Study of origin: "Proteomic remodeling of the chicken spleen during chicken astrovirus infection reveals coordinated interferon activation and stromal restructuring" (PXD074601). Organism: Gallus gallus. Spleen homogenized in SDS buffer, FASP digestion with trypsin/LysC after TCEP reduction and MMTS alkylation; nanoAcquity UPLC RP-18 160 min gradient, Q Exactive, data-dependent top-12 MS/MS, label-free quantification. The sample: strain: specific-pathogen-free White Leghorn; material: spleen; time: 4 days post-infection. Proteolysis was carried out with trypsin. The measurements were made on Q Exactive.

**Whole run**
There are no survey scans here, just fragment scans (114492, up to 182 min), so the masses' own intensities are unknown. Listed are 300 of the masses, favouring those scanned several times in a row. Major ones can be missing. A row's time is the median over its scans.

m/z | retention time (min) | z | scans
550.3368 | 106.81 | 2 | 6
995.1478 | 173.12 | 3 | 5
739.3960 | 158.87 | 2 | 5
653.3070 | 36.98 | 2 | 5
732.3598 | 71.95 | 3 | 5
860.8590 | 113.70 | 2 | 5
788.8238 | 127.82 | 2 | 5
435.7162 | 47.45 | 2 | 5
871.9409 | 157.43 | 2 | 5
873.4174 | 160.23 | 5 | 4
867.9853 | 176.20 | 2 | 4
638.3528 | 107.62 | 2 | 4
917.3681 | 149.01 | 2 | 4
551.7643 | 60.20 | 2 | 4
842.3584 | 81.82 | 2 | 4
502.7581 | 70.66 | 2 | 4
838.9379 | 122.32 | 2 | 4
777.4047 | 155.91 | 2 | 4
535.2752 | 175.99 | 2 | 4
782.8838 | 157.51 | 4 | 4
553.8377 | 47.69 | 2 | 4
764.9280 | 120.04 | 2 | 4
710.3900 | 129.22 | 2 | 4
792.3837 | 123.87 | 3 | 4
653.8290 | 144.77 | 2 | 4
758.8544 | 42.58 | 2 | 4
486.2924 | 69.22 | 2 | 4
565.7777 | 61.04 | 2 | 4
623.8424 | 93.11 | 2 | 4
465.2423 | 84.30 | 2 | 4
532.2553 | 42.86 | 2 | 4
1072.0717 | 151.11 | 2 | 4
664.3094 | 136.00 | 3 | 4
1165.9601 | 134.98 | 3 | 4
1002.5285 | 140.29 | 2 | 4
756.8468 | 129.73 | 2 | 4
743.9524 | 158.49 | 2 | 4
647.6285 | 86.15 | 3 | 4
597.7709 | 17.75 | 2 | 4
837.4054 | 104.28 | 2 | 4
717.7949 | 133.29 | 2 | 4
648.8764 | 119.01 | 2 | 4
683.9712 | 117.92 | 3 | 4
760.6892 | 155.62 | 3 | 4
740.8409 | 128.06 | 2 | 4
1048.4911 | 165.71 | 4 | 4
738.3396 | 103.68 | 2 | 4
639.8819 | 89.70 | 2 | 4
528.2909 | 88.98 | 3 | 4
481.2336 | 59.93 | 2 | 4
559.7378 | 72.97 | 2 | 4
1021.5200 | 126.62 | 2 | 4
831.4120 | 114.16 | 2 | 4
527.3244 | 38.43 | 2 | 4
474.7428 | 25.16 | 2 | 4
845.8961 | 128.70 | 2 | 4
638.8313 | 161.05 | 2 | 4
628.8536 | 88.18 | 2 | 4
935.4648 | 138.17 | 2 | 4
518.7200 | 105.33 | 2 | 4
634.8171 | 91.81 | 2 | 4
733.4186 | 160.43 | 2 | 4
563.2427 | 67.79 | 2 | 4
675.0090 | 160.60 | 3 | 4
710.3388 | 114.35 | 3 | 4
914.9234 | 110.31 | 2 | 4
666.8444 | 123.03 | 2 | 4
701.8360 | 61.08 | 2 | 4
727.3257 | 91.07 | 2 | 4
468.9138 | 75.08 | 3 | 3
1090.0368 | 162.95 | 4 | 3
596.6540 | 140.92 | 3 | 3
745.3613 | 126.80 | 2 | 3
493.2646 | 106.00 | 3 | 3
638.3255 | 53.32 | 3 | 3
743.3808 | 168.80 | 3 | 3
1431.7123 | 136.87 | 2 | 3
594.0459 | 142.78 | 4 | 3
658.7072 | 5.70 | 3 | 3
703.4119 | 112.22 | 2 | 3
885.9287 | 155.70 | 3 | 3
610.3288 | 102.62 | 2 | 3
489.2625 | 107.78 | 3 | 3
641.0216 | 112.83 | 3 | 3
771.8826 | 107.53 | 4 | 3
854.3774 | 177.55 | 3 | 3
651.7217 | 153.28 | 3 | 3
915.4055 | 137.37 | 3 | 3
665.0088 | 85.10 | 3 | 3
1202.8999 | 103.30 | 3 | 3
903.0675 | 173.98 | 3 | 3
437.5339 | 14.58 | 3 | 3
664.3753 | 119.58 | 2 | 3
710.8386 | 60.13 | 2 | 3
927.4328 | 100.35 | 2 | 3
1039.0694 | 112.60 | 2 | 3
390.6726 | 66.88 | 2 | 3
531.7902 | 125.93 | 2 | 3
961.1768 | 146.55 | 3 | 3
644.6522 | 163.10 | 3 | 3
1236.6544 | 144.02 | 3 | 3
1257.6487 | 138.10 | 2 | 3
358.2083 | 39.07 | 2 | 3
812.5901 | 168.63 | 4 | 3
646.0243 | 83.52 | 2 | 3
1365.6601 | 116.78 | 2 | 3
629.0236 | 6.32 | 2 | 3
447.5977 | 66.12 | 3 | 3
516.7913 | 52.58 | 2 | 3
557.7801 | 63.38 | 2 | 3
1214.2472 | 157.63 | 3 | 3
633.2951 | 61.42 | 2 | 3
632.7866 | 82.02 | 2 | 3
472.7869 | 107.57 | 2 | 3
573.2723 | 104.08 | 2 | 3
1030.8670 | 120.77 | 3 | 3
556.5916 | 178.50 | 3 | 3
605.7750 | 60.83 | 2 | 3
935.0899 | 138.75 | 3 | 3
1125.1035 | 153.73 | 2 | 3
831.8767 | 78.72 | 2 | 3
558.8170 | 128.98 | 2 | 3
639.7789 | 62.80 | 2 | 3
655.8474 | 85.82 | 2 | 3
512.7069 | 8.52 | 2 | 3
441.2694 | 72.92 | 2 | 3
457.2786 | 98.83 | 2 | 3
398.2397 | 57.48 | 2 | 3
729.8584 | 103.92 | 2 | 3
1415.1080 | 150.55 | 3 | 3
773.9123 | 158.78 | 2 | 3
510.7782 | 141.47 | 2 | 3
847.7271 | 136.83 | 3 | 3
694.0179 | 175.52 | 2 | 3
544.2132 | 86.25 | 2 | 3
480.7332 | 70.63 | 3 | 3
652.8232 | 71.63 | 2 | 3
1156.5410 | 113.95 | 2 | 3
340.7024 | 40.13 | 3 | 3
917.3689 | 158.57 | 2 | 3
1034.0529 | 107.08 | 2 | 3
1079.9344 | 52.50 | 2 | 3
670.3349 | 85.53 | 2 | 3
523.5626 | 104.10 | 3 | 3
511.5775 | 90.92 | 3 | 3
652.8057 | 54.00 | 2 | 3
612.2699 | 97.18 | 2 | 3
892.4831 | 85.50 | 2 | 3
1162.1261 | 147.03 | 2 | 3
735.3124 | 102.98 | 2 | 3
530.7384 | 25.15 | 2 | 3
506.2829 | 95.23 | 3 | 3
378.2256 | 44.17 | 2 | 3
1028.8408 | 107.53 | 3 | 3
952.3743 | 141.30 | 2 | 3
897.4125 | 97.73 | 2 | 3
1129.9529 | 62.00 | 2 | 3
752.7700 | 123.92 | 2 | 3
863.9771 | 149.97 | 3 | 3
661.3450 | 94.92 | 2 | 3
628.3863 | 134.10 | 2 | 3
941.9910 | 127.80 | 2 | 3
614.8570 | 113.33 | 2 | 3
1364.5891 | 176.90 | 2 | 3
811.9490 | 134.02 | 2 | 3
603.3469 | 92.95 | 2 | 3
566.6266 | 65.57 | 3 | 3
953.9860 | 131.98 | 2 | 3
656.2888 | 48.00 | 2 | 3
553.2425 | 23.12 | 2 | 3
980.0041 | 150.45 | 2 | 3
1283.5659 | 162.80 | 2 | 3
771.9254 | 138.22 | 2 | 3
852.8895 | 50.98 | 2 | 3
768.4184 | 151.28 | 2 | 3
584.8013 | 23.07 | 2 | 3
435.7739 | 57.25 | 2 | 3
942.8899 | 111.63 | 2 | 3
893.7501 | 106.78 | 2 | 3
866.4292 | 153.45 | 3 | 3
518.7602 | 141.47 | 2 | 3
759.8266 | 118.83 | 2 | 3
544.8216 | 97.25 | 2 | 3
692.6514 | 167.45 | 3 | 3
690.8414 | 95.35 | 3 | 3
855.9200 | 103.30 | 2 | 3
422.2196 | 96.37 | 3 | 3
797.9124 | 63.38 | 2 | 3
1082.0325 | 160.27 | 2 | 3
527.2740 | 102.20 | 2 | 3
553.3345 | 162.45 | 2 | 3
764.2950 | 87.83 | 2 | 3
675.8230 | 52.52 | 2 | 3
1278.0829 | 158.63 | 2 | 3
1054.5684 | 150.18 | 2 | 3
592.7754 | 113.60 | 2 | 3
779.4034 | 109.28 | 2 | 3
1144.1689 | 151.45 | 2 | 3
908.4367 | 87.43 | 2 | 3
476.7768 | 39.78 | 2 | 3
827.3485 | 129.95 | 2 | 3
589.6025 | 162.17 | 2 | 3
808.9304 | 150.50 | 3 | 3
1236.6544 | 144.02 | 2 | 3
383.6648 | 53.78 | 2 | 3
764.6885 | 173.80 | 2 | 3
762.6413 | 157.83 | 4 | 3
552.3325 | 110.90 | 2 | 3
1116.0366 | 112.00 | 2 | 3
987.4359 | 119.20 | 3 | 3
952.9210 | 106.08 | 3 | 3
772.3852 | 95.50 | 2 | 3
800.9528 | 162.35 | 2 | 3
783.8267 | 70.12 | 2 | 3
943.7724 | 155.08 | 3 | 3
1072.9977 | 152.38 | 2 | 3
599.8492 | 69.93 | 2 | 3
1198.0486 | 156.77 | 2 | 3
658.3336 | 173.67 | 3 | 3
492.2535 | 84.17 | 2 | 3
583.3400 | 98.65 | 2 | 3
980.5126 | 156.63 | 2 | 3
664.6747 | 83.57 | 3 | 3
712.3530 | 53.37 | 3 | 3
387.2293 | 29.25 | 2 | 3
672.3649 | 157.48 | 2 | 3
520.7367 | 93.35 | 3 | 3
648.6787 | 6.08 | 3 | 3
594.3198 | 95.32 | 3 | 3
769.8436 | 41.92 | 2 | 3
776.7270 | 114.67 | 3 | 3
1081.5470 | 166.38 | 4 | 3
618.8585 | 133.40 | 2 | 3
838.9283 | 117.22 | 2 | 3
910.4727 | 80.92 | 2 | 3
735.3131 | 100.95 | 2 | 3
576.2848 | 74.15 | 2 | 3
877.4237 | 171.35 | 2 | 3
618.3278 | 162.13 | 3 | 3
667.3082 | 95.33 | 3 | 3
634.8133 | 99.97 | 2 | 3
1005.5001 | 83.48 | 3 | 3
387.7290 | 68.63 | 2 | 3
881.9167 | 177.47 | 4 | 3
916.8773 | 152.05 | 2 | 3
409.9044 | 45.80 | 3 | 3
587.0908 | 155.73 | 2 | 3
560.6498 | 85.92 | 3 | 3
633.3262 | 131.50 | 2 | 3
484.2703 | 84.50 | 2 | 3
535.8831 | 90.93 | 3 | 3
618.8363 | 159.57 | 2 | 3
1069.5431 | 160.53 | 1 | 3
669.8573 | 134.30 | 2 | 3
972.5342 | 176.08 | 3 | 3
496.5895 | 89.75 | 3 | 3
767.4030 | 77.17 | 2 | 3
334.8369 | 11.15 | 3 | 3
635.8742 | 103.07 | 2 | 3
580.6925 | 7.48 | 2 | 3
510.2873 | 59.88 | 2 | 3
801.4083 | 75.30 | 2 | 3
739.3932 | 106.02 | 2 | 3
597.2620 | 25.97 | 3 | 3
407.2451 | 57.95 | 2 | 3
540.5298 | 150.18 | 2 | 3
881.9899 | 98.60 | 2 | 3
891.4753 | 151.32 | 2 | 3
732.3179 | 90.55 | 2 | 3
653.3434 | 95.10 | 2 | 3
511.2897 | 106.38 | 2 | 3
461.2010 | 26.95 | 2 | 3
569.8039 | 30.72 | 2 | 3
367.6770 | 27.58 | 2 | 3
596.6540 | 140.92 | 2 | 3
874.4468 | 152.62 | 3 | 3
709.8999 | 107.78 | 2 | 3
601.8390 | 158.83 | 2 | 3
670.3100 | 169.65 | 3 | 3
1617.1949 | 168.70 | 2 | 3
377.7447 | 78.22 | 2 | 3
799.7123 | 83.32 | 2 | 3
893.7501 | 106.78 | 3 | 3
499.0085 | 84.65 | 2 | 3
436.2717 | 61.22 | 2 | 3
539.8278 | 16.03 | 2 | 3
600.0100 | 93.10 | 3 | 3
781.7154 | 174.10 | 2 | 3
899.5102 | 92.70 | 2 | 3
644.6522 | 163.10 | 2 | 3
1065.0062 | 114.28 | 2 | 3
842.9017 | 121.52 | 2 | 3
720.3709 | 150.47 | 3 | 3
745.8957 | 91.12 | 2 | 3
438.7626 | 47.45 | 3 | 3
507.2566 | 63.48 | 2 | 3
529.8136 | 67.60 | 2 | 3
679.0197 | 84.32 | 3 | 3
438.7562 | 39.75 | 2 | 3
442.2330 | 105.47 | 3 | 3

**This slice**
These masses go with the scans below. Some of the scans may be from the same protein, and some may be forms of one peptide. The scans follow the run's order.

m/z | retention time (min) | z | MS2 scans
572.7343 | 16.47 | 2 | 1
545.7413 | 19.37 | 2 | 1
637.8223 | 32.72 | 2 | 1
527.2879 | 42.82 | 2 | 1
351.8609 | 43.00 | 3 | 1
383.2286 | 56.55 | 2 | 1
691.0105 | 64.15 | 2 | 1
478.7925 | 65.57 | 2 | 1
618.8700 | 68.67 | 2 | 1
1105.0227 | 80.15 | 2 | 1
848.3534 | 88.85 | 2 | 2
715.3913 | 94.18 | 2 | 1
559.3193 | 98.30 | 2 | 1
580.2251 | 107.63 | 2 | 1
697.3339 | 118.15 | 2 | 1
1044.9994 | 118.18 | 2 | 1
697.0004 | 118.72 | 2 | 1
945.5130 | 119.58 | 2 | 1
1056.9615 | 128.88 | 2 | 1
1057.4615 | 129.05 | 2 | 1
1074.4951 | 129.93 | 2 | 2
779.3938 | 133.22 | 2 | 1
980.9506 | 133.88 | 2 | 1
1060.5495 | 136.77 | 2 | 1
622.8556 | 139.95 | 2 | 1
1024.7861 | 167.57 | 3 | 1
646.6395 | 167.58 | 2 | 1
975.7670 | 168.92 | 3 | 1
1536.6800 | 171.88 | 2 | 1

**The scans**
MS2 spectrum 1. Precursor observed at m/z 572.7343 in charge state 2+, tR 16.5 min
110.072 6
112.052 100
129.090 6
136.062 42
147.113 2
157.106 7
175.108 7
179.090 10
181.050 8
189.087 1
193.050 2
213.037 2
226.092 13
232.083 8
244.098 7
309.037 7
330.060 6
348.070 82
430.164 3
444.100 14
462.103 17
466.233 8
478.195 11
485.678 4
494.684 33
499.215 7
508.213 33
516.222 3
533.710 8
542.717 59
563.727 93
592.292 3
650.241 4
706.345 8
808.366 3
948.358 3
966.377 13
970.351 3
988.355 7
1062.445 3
Suggested sequence: RTSC(+45.99)NRC(+45.99)GR (25%)
Peak assignments: 563.73 (p-18^2), 494.68 (y8^2), 988.36 (y8), 485.68 (b8^2), 970.35 (b8)

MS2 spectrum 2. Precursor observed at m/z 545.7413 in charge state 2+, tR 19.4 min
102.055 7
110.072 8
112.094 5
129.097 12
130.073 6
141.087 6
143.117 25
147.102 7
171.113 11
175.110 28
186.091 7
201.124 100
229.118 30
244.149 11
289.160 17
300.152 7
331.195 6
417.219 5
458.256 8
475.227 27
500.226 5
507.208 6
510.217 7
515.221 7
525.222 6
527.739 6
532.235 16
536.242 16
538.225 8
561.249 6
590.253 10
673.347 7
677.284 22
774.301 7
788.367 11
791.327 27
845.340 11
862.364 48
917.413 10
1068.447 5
Suggested sequence: DIANSDGENR (99%)
Peak assignments: 201.12 (a2), 862.36 (y8), 229.12 (b2), 791.33 (y7), 475.23 (y4), 677.28 (y6), 289.16 (y2), 845.34 (y8-17), 590.25 (y5), 774.30 (y7-17), 300.15 (b3), 102.06 (immonium E)

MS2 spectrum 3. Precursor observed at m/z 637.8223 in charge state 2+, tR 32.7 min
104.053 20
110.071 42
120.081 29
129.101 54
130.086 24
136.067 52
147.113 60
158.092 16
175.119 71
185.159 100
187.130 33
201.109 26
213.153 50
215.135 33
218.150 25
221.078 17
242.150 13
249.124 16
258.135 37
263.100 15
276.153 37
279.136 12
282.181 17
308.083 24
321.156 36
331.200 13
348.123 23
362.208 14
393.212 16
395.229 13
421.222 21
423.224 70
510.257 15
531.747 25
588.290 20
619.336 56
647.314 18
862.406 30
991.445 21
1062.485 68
Suggested sequence: VLAESQHSFEK (99%)
Peak assignments: 423.22 (y3), 1062.49 (y9), 147.11 (y1), 129.10 (y1-18), 110.07 (immonium H), 276.15 (y2), 862.41 (y7), 120.08 (immonium F), 531.75 (y9^2), 130.09 (y1-17), 991.45 (y8), 588.29 (y10^2), 647.31 (y5), 510.26 (y4), 395.23 (b4-18)

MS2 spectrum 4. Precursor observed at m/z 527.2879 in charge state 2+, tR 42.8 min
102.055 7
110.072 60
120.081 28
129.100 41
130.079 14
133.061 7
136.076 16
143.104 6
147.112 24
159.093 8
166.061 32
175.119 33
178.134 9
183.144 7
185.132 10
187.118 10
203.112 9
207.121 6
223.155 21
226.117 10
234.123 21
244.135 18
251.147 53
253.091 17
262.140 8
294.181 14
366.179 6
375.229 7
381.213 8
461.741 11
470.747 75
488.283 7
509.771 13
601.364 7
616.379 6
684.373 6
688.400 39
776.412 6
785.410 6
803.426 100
Suggested sequence: LHDSLALER (99%)
Peak assignments: 803.43 (y7), 470.75 (y8^2), 110.07 (immonium H), 251.15 (b2), 688.40 (y6), 175.12 (y1), 223.16 (a2), 461.74 (y8-18^2), 102.06 (immonium E), 488.28 (y4), 601.36 (y5), 366.18 (b3), 785.41 (y7-18)

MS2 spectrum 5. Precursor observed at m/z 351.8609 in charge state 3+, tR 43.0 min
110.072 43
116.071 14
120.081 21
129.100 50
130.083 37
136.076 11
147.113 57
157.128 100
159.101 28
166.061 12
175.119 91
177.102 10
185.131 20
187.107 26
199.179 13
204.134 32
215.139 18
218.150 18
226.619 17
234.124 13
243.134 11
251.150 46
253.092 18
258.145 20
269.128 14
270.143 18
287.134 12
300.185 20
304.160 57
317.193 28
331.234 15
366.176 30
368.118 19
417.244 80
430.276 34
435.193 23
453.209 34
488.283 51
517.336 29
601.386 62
Same neutral mass as scan 4, at another charge and at about the same time. Recurring here: that scan's b2, b3, y1 and y4.
Suggested sequence: LHDSLALER (99%)
Peak assignments: 175.12 (y1), 417.24 (y3), 304.16 (y2), 488.28 (y4), 251.15 (b2), 110.07 (immonium H), 453.21 (b4), 366.18 (b3), 435.19 (b4-18), 287.13 (y2-17)

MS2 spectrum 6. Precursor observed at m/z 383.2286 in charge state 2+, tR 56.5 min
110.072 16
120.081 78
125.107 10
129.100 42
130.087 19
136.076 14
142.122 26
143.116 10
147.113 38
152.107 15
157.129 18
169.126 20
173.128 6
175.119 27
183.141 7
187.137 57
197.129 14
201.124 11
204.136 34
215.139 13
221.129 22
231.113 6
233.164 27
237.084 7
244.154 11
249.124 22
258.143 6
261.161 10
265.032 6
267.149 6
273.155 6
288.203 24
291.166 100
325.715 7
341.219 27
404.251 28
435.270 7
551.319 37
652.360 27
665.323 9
Suggested sequence: LTFISGK (99%)
Peak assignments: 291.17 (y3), 120.08 (immonium F), 147.11 (y1), 551.32 (y5), 204.14 (y2), 404.25 (y4), 233.16 (int FI-28), 221.13 (int TF-28), 249.12 (int TF), 130.09 (y1-17), 197.13 (b2-18), 215.14 (b2), 201.12 (int IS), 261.16 (int FI), 231.11 (int TF-18), 258.14 (int ISG), 173.13 (int IS-28), 273.16 (y3-18)

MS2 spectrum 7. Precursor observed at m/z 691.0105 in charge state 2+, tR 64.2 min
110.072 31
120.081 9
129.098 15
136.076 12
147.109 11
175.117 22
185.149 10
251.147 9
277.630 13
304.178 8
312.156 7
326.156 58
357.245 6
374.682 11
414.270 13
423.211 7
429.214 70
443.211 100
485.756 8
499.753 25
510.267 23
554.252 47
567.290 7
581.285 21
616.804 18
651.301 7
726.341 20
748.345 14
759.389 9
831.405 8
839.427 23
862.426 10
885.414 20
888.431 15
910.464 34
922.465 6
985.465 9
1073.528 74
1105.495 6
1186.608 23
Suggested sequence: unassigned
Seems to contain ions of: RHEMPPHIYAITDTAYR (3+), giving 423.21 (b3), 510.27 (y4), 554.25 (b4), 651.30 (b5), 726.34 (y6), 839.43 (y7), 885.41 (b7), 910.46 (y8), 1073.53 (y9), 1186.61 (y10)

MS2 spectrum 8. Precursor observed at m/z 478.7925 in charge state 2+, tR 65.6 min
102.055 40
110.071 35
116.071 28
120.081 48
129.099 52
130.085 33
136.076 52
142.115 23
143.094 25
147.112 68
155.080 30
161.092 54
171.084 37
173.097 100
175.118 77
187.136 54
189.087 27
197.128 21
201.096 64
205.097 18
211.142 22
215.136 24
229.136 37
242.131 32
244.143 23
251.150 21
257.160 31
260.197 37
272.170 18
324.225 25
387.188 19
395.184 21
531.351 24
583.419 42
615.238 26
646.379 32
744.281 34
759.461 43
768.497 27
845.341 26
Suggested sequence: TSANPLLLK (99%)
Peak assignments: 147.11 (y1), 161.09 (a2), 583.42 (y5), 260.20 (y2), 130.09 (y1-17), 768.50 (y7), 189.09 (b2)

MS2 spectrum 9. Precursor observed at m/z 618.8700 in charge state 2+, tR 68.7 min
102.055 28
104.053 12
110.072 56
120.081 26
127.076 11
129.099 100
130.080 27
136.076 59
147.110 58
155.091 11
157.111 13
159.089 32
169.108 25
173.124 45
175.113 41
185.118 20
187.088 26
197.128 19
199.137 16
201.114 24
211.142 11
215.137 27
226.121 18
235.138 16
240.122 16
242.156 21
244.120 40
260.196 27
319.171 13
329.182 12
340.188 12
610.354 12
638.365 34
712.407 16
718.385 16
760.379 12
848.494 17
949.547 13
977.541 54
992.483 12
Suggested sequence: ERPAAIPIEIK (35%)
Peak assignments: 977.54 (b9), 638.37 (b6), 102.06 (a1), 260.20 (y2), 848.49 (b8), 718.39 (b7-17), 949.55 (a9), 610.35 (p-17^2)

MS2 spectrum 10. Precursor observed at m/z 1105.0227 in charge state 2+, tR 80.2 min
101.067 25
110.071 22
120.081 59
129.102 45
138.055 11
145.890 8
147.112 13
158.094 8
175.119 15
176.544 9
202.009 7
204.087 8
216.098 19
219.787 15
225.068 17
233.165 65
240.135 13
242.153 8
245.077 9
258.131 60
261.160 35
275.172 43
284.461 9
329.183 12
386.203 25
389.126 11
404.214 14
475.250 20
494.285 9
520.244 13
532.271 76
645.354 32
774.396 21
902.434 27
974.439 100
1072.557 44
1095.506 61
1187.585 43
Suggested sequence: FLGSDEEDKDGLQELGAEQK via the M+1 peak (99%)
Peak assignments: 974.44 (y18^2), 532.27 (y5), 233.17 (a2), 1095.51 (p-18^2), 120.08 (immonium F), 129.10 (y1-18), 1072.56 (y10), 1187.59 (y11), 275.17 (y2), 261.16 (b2), 645.35 (y6), 386.20 (y3-18), 774.40 (y7), 475.25 (y4), 404.21 (y3), 147.11 (y1), 520.24 (b5), 389.13 (int GSDE), 245.08 (int DE)

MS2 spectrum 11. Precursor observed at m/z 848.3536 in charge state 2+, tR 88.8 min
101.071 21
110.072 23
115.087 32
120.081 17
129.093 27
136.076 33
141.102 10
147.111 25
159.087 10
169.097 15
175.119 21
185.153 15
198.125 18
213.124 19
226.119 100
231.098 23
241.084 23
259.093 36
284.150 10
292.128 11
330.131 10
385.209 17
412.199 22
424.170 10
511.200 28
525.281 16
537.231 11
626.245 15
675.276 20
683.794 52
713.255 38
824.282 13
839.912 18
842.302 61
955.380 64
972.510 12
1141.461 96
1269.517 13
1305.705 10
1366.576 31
Suggested sequence: EEAPQWLESDSC(+45.99)QK (99%)
Peak assignments: 226.12 (int PQ), 1141.46 (y9), 955.38 (y8), 842.30 (y7), 683.79 (y11^2), 713.26 (y6), 259.09 (b2), 1366.58 (y11), 511.20 (y4), 147.11 (y1), 241.08 (b2-18), 231.10 (a2), 412.20 (int PQW), 101.07 (immonium Q), 675.28 (y11-17^2), 198.13 (int PQ-28), 525.28 (int PQWL), 169.10 (int AP), 824.28 (y7-18), 1269.52 (y10), 537.23 (b5-18), 330.13 (b3), 141.10 (int AP-28), 424.17 (y3)

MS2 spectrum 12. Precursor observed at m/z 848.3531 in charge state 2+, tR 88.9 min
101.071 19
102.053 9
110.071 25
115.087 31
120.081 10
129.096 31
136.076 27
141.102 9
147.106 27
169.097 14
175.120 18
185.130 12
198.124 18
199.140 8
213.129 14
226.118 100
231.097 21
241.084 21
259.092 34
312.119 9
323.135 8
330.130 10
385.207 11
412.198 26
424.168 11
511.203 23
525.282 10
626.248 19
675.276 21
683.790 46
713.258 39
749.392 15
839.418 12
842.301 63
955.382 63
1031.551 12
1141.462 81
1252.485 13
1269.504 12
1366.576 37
The same precursor as scan 11 and at about the same time. The peaks in common include that scan's y3, y4, y6, y7, y8, y9, y11 and y11^2.
Suggested sequence: EEAPQWLESDSC(+45.99)QK (99%)
Peak assignments: 226.12 (int PQ), 1141.46 (y9), 955.38 (y8), 842.30 (y7), 683.79 (y11^2), 713.26 (y6), 1366.58 (y11), 259.09 (b2), 412.20 (int PQW), 511.20 (y4), 241.08 (b2-18), 231.10 (a2), 675.28 (y11-17^2), 101.07 (immonium Q), 198.12 (int PQ-28), 169.10 (int AP), 1252.49 (y10-17), 424.17 (y3), 330.13 (b3), 525.28 (int PQWL), 312.12 (b3-18), 141.10 (int AP-28)

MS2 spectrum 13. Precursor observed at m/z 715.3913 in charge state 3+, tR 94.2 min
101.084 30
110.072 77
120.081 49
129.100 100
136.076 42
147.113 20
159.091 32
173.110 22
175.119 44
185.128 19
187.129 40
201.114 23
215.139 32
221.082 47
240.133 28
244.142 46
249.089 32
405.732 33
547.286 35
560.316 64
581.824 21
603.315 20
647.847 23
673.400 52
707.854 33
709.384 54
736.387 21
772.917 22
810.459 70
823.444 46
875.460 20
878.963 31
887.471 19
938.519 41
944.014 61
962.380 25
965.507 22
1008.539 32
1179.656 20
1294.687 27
Suggested sequence: KELQTIHDQLQHLSNAIR (99%)
Peak assignments: 110.07 (immonium H), 810.46 (y7), 560.32 (y5), 944.01 (y16^2), 709.38 (p-18^3), 673.40 (y6), 823.44 (y14^2), 175.12 (y1), 938.52 (y8), 547.29 (b9^2), 405.73 (y7^2), 1008.54 (y17^2), 215.14 (int TI), 878.96 (y15-17^2), 240.13 (b2-18), 1294.69 (y11), 647.85 (y11^2), 772.92 (y13^2), 965.51 (b8), 581.82 (y10-17^2), 736.39 (b12^2), 1179.66 (y10), 887.47 (y15^2), 185.13 (int AI)

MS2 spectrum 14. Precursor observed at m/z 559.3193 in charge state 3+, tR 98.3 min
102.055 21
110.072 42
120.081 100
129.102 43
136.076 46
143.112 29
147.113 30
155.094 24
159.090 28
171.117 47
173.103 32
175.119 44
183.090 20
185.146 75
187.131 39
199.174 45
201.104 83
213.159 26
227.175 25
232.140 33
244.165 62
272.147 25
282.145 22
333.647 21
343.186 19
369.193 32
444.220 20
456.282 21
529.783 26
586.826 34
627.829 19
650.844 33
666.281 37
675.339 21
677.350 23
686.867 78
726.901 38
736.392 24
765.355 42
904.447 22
Suggested sequence: VEGHQDVVSAALLIPK (90%)
Peak assignments: 244.17 (y2), 129.10 (y1-18), 765.36 (b7), 110.07 (immonium H), 666.28 (b6), 147.11 (y1), 333.65 (b6^2), 102.06 (immonium E)

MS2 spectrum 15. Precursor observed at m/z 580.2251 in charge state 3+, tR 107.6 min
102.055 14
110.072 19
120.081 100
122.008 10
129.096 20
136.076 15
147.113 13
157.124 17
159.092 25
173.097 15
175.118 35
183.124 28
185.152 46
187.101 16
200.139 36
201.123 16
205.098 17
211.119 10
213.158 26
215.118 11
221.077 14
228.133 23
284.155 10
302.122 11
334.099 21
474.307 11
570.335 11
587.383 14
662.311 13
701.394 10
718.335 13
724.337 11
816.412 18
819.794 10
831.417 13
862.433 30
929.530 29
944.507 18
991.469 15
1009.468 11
Suggested sequence: VC(+45.99)DSC(+45.99)FESIKDEDR via the M+1 peak (85%)
Peak assignments: 120.08 (immonium F), 175.12 (y1), 862.43 (y7), 991.47 (y8), 102.06 (immonium E), 221.08 (a2), 662.31 (y5), 819.79 (y13^2)

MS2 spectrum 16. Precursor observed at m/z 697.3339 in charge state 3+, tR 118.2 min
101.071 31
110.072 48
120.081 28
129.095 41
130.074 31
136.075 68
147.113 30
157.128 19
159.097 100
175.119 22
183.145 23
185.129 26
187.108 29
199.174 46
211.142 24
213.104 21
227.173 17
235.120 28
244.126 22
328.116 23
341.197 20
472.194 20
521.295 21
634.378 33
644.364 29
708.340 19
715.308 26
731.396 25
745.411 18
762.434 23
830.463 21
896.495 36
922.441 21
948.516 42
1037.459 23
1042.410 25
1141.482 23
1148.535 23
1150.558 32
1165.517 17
Suggested sequence: KDPAGMDPDDVWQLSSSLK via the M+1 peak (99%)
Peak assignments: 948.52 (y8), 634.38 (y6), 101.07 (immonium Q), 147.11 (y1), 235.12 (b5^2), 715.31 (b7), 1042.41 (b10), 762.43 (y7), 1141.48 (b11), 328.12 (int DPD), 244.13 (b2), 521.30 (y5), 745.41 (y7-17)

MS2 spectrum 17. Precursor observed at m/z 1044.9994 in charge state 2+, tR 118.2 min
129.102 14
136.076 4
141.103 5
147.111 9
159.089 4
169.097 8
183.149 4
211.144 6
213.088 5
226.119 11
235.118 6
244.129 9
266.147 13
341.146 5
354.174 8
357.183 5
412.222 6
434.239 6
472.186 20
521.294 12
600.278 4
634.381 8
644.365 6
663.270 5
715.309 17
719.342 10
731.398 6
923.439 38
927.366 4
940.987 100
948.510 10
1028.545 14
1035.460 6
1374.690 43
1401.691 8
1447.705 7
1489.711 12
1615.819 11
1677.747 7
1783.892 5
Suggested sequence: KDPAGMDPDDVWQLSSSLK (90%)
Peak assignments: 1374.69 (y12), 923.44 (y17^2), 472.19 (int PAGMD), 715.31 (b7), 129.10 (y1-18), 1489.71 (y13), 521.29 (y5), 226.12 (b2-18), 948.51 (y8), 244.13 (b2), 147.11 (y1), 634.38 (y6), 1677.75 (y15), 412.22 (b4), 341.15 (int DPAG), 159.09 (immonium W), 600.28 (b6)

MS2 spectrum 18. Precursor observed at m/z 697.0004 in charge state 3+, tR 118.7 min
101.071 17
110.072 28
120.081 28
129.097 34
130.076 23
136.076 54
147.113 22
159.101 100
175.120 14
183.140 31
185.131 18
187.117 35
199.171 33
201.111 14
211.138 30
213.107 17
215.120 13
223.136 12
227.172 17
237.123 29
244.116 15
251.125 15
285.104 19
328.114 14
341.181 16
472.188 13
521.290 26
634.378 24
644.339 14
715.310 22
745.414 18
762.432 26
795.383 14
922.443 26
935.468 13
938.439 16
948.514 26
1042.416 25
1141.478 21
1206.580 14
The same neutral mass as scan 17, at another charge. Recurring here: that scan's b7, y1, y5, y6 and y8.
Suggested sequence: KDPAGMDPDDVWQLSSSLK (90%)
Peak assignments: 948.51 (y8), 521.29 (y5), 762.43 (y7), 1042.42 (b10), 634.38 (y6), 147.11 (y1), 715.31 (b7), 1141.48 (b11), 745.41 (y7-17), 101.07 (immonium Q), 341.18 (b3), 328.11 (int DPD), 472.19 (int PAGMD)

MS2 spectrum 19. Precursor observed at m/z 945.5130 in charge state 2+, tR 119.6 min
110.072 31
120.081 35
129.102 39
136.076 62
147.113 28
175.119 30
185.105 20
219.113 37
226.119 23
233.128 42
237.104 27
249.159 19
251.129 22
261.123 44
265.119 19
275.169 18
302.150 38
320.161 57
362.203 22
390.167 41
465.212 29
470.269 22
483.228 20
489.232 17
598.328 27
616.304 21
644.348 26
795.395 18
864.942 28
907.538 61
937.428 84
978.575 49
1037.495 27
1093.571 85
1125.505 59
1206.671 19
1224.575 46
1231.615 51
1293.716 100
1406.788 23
Suggested sequence: AFTYISLDAPVLGASHVK via the M+1 peak (99%)
Peak assignments: 1293.72 (y13), 136.08 (immonium Y), 907.54 (y9), 320.16 (b3), 978.58 (y10), 129.10 (y1-18), 302.15 (b3-18), 219.11 (b2), 120.08 (immonium F), 110.07 (immonium H), 465.21 (b4-18), 147.11 (y1), 598.33 (y6), 1406.79 (y14), 470.27 (y4), 483.23 (b4), 1206.67 (y12), 265.12 (int TY)

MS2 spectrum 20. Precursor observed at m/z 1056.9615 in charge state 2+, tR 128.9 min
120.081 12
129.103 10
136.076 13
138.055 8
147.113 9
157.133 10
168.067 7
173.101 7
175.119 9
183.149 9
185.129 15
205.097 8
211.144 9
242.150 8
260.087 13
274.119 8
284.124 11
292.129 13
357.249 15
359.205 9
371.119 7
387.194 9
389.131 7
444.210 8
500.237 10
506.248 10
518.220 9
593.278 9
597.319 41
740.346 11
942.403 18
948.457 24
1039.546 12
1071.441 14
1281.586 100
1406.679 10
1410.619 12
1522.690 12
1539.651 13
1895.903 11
Suggested sequence: LASGDEEEPLESDFSC(+45.99)PIK via the M+1 peak (99%)
Peak assignments: 1281.59 (y11), 942.40 (y8), 185.13 (b2), 357.25 (y3), 1071.44 (y9), 260.09 (int SGD), 1539.65 (y13), 1410.62 (y12), 120.08 (immonium F), 740.35 (y6), 129.10 (y1-18), 157.13 (a2), 506.25 (y4), 211.14 (int PL), 147.11 (y1), 183.15 (int PL-28), 593.28 (y5), 444.21 (b5), 389.13 (int SGDE)

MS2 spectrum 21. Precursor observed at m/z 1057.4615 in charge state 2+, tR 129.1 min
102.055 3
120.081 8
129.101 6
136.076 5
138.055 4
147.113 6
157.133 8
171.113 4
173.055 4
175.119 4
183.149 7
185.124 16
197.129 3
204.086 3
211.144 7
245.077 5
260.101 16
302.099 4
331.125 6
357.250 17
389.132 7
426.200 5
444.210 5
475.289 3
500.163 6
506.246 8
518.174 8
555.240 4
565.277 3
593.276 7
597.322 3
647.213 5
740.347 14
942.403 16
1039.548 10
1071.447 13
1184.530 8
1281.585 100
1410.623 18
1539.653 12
Suggested sequence: LASGDEEEPLESDFSC(+45.99)PIK via the M+2 peak (99%)
Peak assignments: 1281.59 (y11), 1410.62 (y12), 357.25 (y3), 942.40 (y8), 740.35 (y6), 1071.45 (y9), 1539.65 (y13), 506.25 (y4), 120.08 (immonium F), 1184.53 (y10), 157.13 (a2), 183.15 (int PL-28), 389.13 (int SGDE), 211.14 (int PL), 593.28 (y5), 129.10 (y1-18), 331.13 (int ASGD), 147.11 (y1), 245.08 (int DE), 426.20 (b5-18), 444.21 (b5), 555.24 (b6-18), 302.10 (int GDE), 173.06 (int GD), 102.06 (immonium E)

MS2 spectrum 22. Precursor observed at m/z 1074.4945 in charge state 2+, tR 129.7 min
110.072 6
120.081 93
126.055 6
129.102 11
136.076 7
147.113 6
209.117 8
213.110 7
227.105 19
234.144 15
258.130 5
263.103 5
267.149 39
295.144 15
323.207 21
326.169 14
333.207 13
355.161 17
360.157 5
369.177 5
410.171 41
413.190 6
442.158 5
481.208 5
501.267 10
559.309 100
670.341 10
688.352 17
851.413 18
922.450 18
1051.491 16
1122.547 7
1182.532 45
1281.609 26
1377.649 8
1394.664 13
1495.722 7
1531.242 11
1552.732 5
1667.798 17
Suggested sequence: FFDAN(+0.98)GTLVMEAYEPEVSK (90%)
Peak assignments: 559.31 (y5), 120.08 (immonium F), 1182.53 (y10), 410.17 (b3), 267.15 (a2), 1281.61 (y11), 851.41 (y7), 922.45 (y8), 1667.80 (y15), 688.35 (y6), 1051.49 (y9), 295.14 (b2), 234.14 (y2), 326.17 (int PEV), 129.10 (y1-18), 670.34 (y6-18), 1377.65 (y12-17), 1495.72 (y13), 136.08 (immonium Y), 147.11 (y1), 1552.73 (y14), 263.10 (int FD), 360.16 (int VME), 481.21 (b4)

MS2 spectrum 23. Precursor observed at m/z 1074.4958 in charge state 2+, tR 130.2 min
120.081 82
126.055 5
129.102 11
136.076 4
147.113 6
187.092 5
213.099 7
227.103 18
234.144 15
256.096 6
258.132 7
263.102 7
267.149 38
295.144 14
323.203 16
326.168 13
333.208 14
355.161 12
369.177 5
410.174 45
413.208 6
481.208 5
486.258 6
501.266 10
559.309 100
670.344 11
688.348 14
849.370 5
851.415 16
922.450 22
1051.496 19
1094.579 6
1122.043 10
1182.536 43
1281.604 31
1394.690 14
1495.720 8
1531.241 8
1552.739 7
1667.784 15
The same precursor as scan 22. The peaks in common include scan 22's y5, y6, y7, y8, y9, y10, y11 and y15.
Suggested sequence: FFDAN(+0.98)GTLVMEAYEPEVSK (90%)
Peak assignments: 559.31 (y5), 120.08 (immonium F), 410.17 (b3), 1182.54 (y10), 267.15 (a2), 1281.60 (y11), 922.45 (y8), 1051.50 (y9), 227.10 (int EP), 851.42 (y7), 1667.78 (y15), 234.14 (y2), 1394.69 (y12), 688.35 (y6), 295.14 (b2), 670.34 (y6-18), 129.10 (y1-18), 263.10 (int FD), 147.11 (y1), 481.21 (b4), 849.37 (b8-18), 136.08 (immonium Y)

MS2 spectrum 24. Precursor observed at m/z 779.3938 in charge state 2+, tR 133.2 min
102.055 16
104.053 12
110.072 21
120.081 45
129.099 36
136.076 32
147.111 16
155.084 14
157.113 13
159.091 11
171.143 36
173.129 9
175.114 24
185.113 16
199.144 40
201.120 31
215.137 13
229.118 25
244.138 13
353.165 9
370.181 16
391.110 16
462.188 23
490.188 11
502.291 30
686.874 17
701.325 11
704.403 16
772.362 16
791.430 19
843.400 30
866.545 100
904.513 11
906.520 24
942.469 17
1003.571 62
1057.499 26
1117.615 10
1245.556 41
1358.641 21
Suggested sequence: VVIGMDVAASEFYR via the M+1 peak (90%)
Peak assignments: 120.08 (immonium F), 1245.56 (y11), 199.14 (b2), 136.08 (immonium Y), 843.40 (y7), 1057.50 (y9), 1358.64 (y12), 942.47 (y8), 772.36 (y6), 102.06 (immonium E), 104.05 (immonium M), 701.33 (y5)

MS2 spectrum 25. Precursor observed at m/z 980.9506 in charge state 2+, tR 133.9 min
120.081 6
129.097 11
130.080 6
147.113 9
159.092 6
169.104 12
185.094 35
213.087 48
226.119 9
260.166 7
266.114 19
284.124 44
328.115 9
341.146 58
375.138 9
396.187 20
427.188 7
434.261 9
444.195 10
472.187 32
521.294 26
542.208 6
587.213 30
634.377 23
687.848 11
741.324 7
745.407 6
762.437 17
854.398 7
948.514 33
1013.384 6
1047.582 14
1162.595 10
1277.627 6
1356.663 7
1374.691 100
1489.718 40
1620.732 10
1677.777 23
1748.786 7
Relative to scan 18, this peptide measures about 128.09 Da lighter. The peaks in common include that scan's y1, y5, y6, y7 and y8. Shifted by that mass: scan 18's b3 to 213.09 (b2 here), b7 to 587.21 (b6 here), b11 to 1013.38 (b10 here).
Suggested sequence: DPAGMDPDDVWQLSSSLK (99%)
Peak assignments: 1374.69 (y12), 341.15 (b4), 213.09 (b2), 284.12 (b3), 1489.72 (y13), 185.09 (a2), 948.51 (y8), 472.19 (b5), 587.21 (b6), 521.29 (y5), 634.38 (y6), 1677.78 (y15), 266.11 (b3-18), 762.44 (y7), 1047.58 (y9), 687.85 (y12^2), 147.11 (y1), 328.12 (int DPD), 226.12 (int PAG), 434.26 (y4), 741.32 (int PDDVWQ), 1013.38 (b10), 1277.63 (y11), 745.41 (y7-17), 159.09 (immonium W)

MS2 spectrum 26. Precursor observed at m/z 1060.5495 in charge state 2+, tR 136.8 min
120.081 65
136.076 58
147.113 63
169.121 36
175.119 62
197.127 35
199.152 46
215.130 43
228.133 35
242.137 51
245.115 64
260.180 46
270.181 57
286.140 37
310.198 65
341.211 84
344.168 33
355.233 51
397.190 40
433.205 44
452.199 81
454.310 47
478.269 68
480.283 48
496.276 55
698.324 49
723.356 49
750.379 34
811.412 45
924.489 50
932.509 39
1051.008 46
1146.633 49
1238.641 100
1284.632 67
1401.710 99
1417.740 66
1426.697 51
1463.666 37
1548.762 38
Suggested sequence: LTLENFYSNLIIQHEER via the M+1 peak (98%)
Peak assignments: 1238.64 (y10), 1401.71 (y11), 120.08 (immonium F), 175.12 (y1), 136.08 (immonium Y), 355.23 (int IIQ), 924.49 (y7), 698.32 (y5), 811.41 (y6), 433.21 (y3), 1548.76 (y12), 197.13 (b2-18)

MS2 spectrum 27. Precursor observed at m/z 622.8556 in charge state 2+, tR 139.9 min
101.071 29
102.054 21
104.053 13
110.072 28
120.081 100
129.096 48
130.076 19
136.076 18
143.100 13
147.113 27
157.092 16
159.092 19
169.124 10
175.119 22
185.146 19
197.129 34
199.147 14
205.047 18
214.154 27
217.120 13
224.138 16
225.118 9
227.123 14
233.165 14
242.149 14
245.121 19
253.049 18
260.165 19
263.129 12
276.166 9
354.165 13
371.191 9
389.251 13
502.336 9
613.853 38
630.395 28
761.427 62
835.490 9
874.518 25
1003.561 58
Suggested sequence: QLEIMQILTR (99%)
Peak assignments: 761.43 (y6), 1003.56 (y8), 613.85 (p-18^2), 101.07 (a1), 630.40 (y5), 214.15 (a2), 874.52 (y7), 175.12 (y1), 102.05 (immonium E), 224.14 (b2-18), 242.15 (b2), 389.25 (y3), 104.05 (immonium M), 354.17 (b3-17), 371.19 (b3), 502.34 (y4), 276.17 (y2)

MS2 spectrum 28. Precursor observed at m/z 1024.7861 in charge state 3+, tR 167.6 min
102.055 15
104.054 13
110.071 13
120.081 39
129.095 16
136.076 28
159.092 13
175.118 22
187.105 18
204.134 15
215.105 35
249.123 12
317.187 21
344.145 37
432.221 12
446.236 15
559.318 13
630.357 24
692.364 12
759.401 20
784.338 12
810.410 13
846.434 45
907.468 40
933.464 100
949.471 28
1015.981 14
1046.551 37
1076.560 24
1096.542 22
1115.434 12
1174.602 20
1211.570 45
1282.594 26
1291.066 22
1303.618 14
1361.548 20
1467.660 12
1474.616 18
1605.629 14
Suggested sequence: FTLDC(+45.99)THPVEDGIMDAANFEQFLQER (90%)
Peak assignments: 120.08 (immonium F), 949.47 (y7), 175.12 (y1), 1096.54 (y8), 1361.55 (b12), 1474.62 (b13), 102.06 (immonium E), 104.05 (immonium M), 110.07 (immonium H), 692.36 (y5), 249.12 (b2), 432.22 (y3)
Probable co-eluting peptide: VDEFPLC(+45.99)GHMVSDEYEQLSSEALEAAR (3+), giving 344.15 (b3), 446.24 (y4), 559.32 (y5), 630.36 (y6), 759.40 (y7), 846.43 (y8), 933.46 (y9), 1046.55 (y10), 1174.60 (y11), 1605.63 (b14)

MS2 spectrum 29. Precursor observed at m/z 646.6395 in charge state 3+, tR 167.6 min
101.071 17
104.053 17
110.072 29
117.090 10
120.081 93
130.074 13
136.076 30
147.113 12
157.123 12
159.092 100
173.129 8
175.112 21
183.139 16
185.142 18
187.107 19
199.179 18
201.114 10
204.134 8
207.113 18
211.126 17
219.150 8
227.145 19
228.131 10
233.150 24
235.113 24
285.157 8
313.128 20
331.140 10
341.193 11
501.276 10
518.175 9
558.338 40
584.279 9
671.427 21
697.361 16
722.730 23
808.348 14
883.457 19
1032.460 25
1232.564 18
Suggested sequence: GSWFVQSLC(+45.99)SVLNEHGK via the M+1 peak (99%)
Peak assignments: 159.09 (immonium W), 120.08 (immonium F), 110.07 (immonium H), 1032.46 (y9), 313.13 (b3-18), 187.11 (y2-17), 883.46 (y8), 1232.56 (y11), 101.07 (immonium Q), 697.36 (y6), 147.11 (y1), 341.19 (y3), 331.14 (b3), 584.28 (y5), 204.13 (y2)

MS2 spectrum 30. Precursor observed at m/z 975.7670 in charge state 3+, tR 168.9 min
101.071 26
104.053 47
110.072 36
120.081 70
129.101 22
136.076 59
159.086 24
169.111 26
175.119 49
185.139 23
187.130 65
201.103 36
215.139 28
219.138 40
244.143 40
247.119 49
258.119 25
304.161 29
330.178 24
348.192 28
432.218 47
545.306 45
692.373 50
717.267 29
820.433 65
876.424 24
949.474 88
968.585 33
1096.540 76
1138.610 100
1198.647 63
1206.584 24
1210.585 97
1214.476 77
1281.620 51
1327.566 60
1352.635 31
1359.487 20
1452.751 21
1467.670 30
Relative to scan 28, this peptide measures about 147.06 Da lighter. Recurring here: scan 28's y1, y3, y5, y7 and y8. Shifted by that mass: that scan's b12 to 1214.48 (b11 here), b13 to 1327.57 (b12 here).
Suggested sequence: TLDC(+45.99)THPVEDGIMDAANFEQFLQER (99%)
Peak assignments: 1210.59 (y9), 949.47 (y7), 1214.48 (b11), 1096.54 (y8), 120.08 (immonium F), 820.43 (y6), 1327.57 (b12), 1281.62 (y10), 692.37 (y5), 175.12 (y1), 432.22 (y3), 104.05 (immonium M), 545.31 (y4), 110.07 (immonium H), 1467.67 (y12), 304.16 (y2), 717.27 (b6), 215.14 (b2), 101.07 (immonium Q)

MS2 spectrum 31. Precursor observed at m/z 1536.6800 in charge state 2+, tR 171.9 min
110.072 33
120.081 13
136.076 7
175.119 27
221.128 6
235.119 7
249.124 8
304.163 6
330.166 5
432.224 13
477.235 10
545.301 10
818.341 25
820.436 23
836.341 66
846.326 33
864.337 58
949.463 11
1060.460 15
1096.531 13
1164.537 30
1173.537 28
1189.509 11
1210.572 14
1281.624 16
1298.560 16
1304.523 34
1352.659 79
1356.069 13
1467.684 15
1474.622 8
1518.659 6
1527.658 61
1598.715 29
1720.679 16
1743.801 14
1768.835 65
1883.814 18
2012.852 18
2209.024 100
Same neutral mass as scan 28, in a different charge state, but 4 min later. The peaks in common include that scan's b2, b13, y1, y3, y7 and y8.
Suggested sequence: FTLDC(+45.99)THPVEDGIMDAANFEQFLQER (99%)
Peak assignments: 2209.02 (y19), 1352.66 (y11), 836.34 (a7), 1768.84 (y15), 1527.66 (p-18^2), 864.34 (b7), 1304.52 (b11), 846.33 (b7-18), 110.07 (immonium H), 1164.54 (y20-18^2), 1598.72 (y13), 1173.54 (y20^2), 175.12 (y1), 820.44 (y6), 1281.62 (y10), 1720.68 (b15), 1298.56 (y22^2), 1060.46 (b9), 1467.68 (y12), 1210.57 (y9), 120.08 (immonium F), 1356.07 (y23^2), 432.22 (y3), 1096.53 (y8), 1189.51 (b10), 949.46 (y7), 477.24 (b4), 545.30 (y4), 1474.62 (b13), 249.12 (b2), 235.12 (int HP), 304.16 (y2), 221.13 (a2), 330.17 (int TLD)

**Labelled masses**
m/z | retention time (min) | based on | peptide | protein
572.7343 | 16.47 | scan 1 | RTSC(+45.99)NRC(+45.99)GR (only a guess) | ZRANB2, if the peptide is right
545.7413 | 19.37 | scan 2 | DIANSDGENR | TFRC
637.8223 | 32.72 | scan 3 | VLAESQHSFEK | NUP88
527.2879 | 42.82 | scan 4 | LHDSLALER | NEU3
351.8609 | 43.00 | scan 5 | LHDSLALER | NEU3
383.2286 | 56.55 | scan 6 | LTFISGK | NEU3
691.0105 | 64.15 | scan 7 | unknown | -
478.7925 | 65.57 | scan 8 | TSANPLLLK | NUP88
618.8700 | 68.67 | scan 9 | ERPAAIPIEIK (only a guess) | STK38L, if the peptide is right
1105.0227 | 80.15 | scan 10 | FLGSDEEDKDGLQELGAEQK via the M+1 peak | NUP88
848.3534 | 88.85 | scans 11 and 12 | EEAPQWLESDSC(+45.99)QK | WDFY1
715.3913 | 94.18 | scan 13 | KELQTIHDQLQHLSNAIR | NUP88
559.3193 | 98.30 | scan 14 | VEGHQDVVSAALLIPK | WDFY1
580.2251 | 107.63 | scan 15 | VC(+45.99)DSC(+45.99)FESIKDEDR via the M+1 peak | WDFY1
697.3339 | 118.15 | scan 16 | KDPAGMDPDDVWQLSSSLK via the M+1 peak | NEU3
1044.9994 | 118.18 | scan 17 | KDPAGMDPDDVWQLSSSLK | NEU3
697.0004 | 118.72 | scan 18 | KDPAGMDPDDVWQLSSSLK | NEU3
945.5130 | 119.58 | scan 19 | AFTYISLDAPVLGASHVK via the M+1 peak | TFRC
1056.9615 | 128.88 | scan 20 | LASGDEEEPLESDFSC(+45.99)PIK via the M+1 peak | NUP88
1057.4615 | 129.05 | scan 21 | LASGDEEEPLESDFSC(+45.99)PIK via the M+2 peak | NUP88
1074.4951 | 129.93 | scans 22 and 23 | FFDAN(+0.98)GTLVMEAYEPEVSK | NEU3
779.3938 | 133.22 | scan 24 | VVIGMDVAASEFYR via the M+1 peak | ENO1
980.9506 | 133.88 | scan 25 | DPAGMDPDDVWQLSSSLK | NEU3
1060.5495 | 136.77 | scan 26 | LTLENFYSNLIIQHEER via the M+1 peak | STK38L
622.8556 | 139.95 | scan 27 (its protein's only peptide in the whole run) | QLEIMQILTR | CASP7 (rests on one peptide)
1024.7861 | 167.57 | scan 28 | FTLDC(+45.99)THPVEDGIMDAANFEQFLQER | RPL22
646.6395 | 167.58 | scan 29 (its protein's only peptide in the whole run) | GSWFVQSLC(+45.99)SVLNEHGK via the M+1 peak | CASP7 (rests on one peptide)
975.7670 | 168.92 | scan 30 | TLDC(+45.99)THPVEDGIMDAANFEQFLQER | RPL22
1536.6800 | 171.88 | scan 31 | FTLDC(+45.99)THPVEDGIMDAANFEQFLQER | RPL22

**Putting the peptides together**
- Scans 2 and 19: 2 peptides of Transferrin receptor protein 1 (TFRC, Q90997). These scans cover residues 491-508 and 675-684 of its 776 residues.
- Scans 3, 8, 10, 13, 20 and 21: 5 peptides of Nucleoporin 88 (NUP88, A0A8V1AL56). These scans cover residues 357-375, 408-427, 502-512, 521-529 and 644-661 of its 722 residues.
- Scans 4, 5, 6, 16, 17, 18, 22, 23 and 25: 5 peptides of Signal peptidase complex subunit 2 (NEU3, A0A8V0XAM8). These scans cover residues 121-139, 149-155 and 171-198 of its 245 residues.
- Scans 11, 12, 14 and 15: 3 peptides of WD repeat and FYVE domain-containing protein 1 (WDFY1, F1NVZ1). These scans cover residues 20-35, 276-289 and 343-356 of its 410 residues.
- Scans 27 and 29: 2 peptides of Caspase-7 (CASP7, F1NV61). These scans cover residues 246-272 of its 309 residues.
- Scans 28, 30 and 31: 2 peptides of Large ribosomal subunit protein eL22 (RPL22, Q98TF8). These scans cover residues 21-46 of its 128 residues.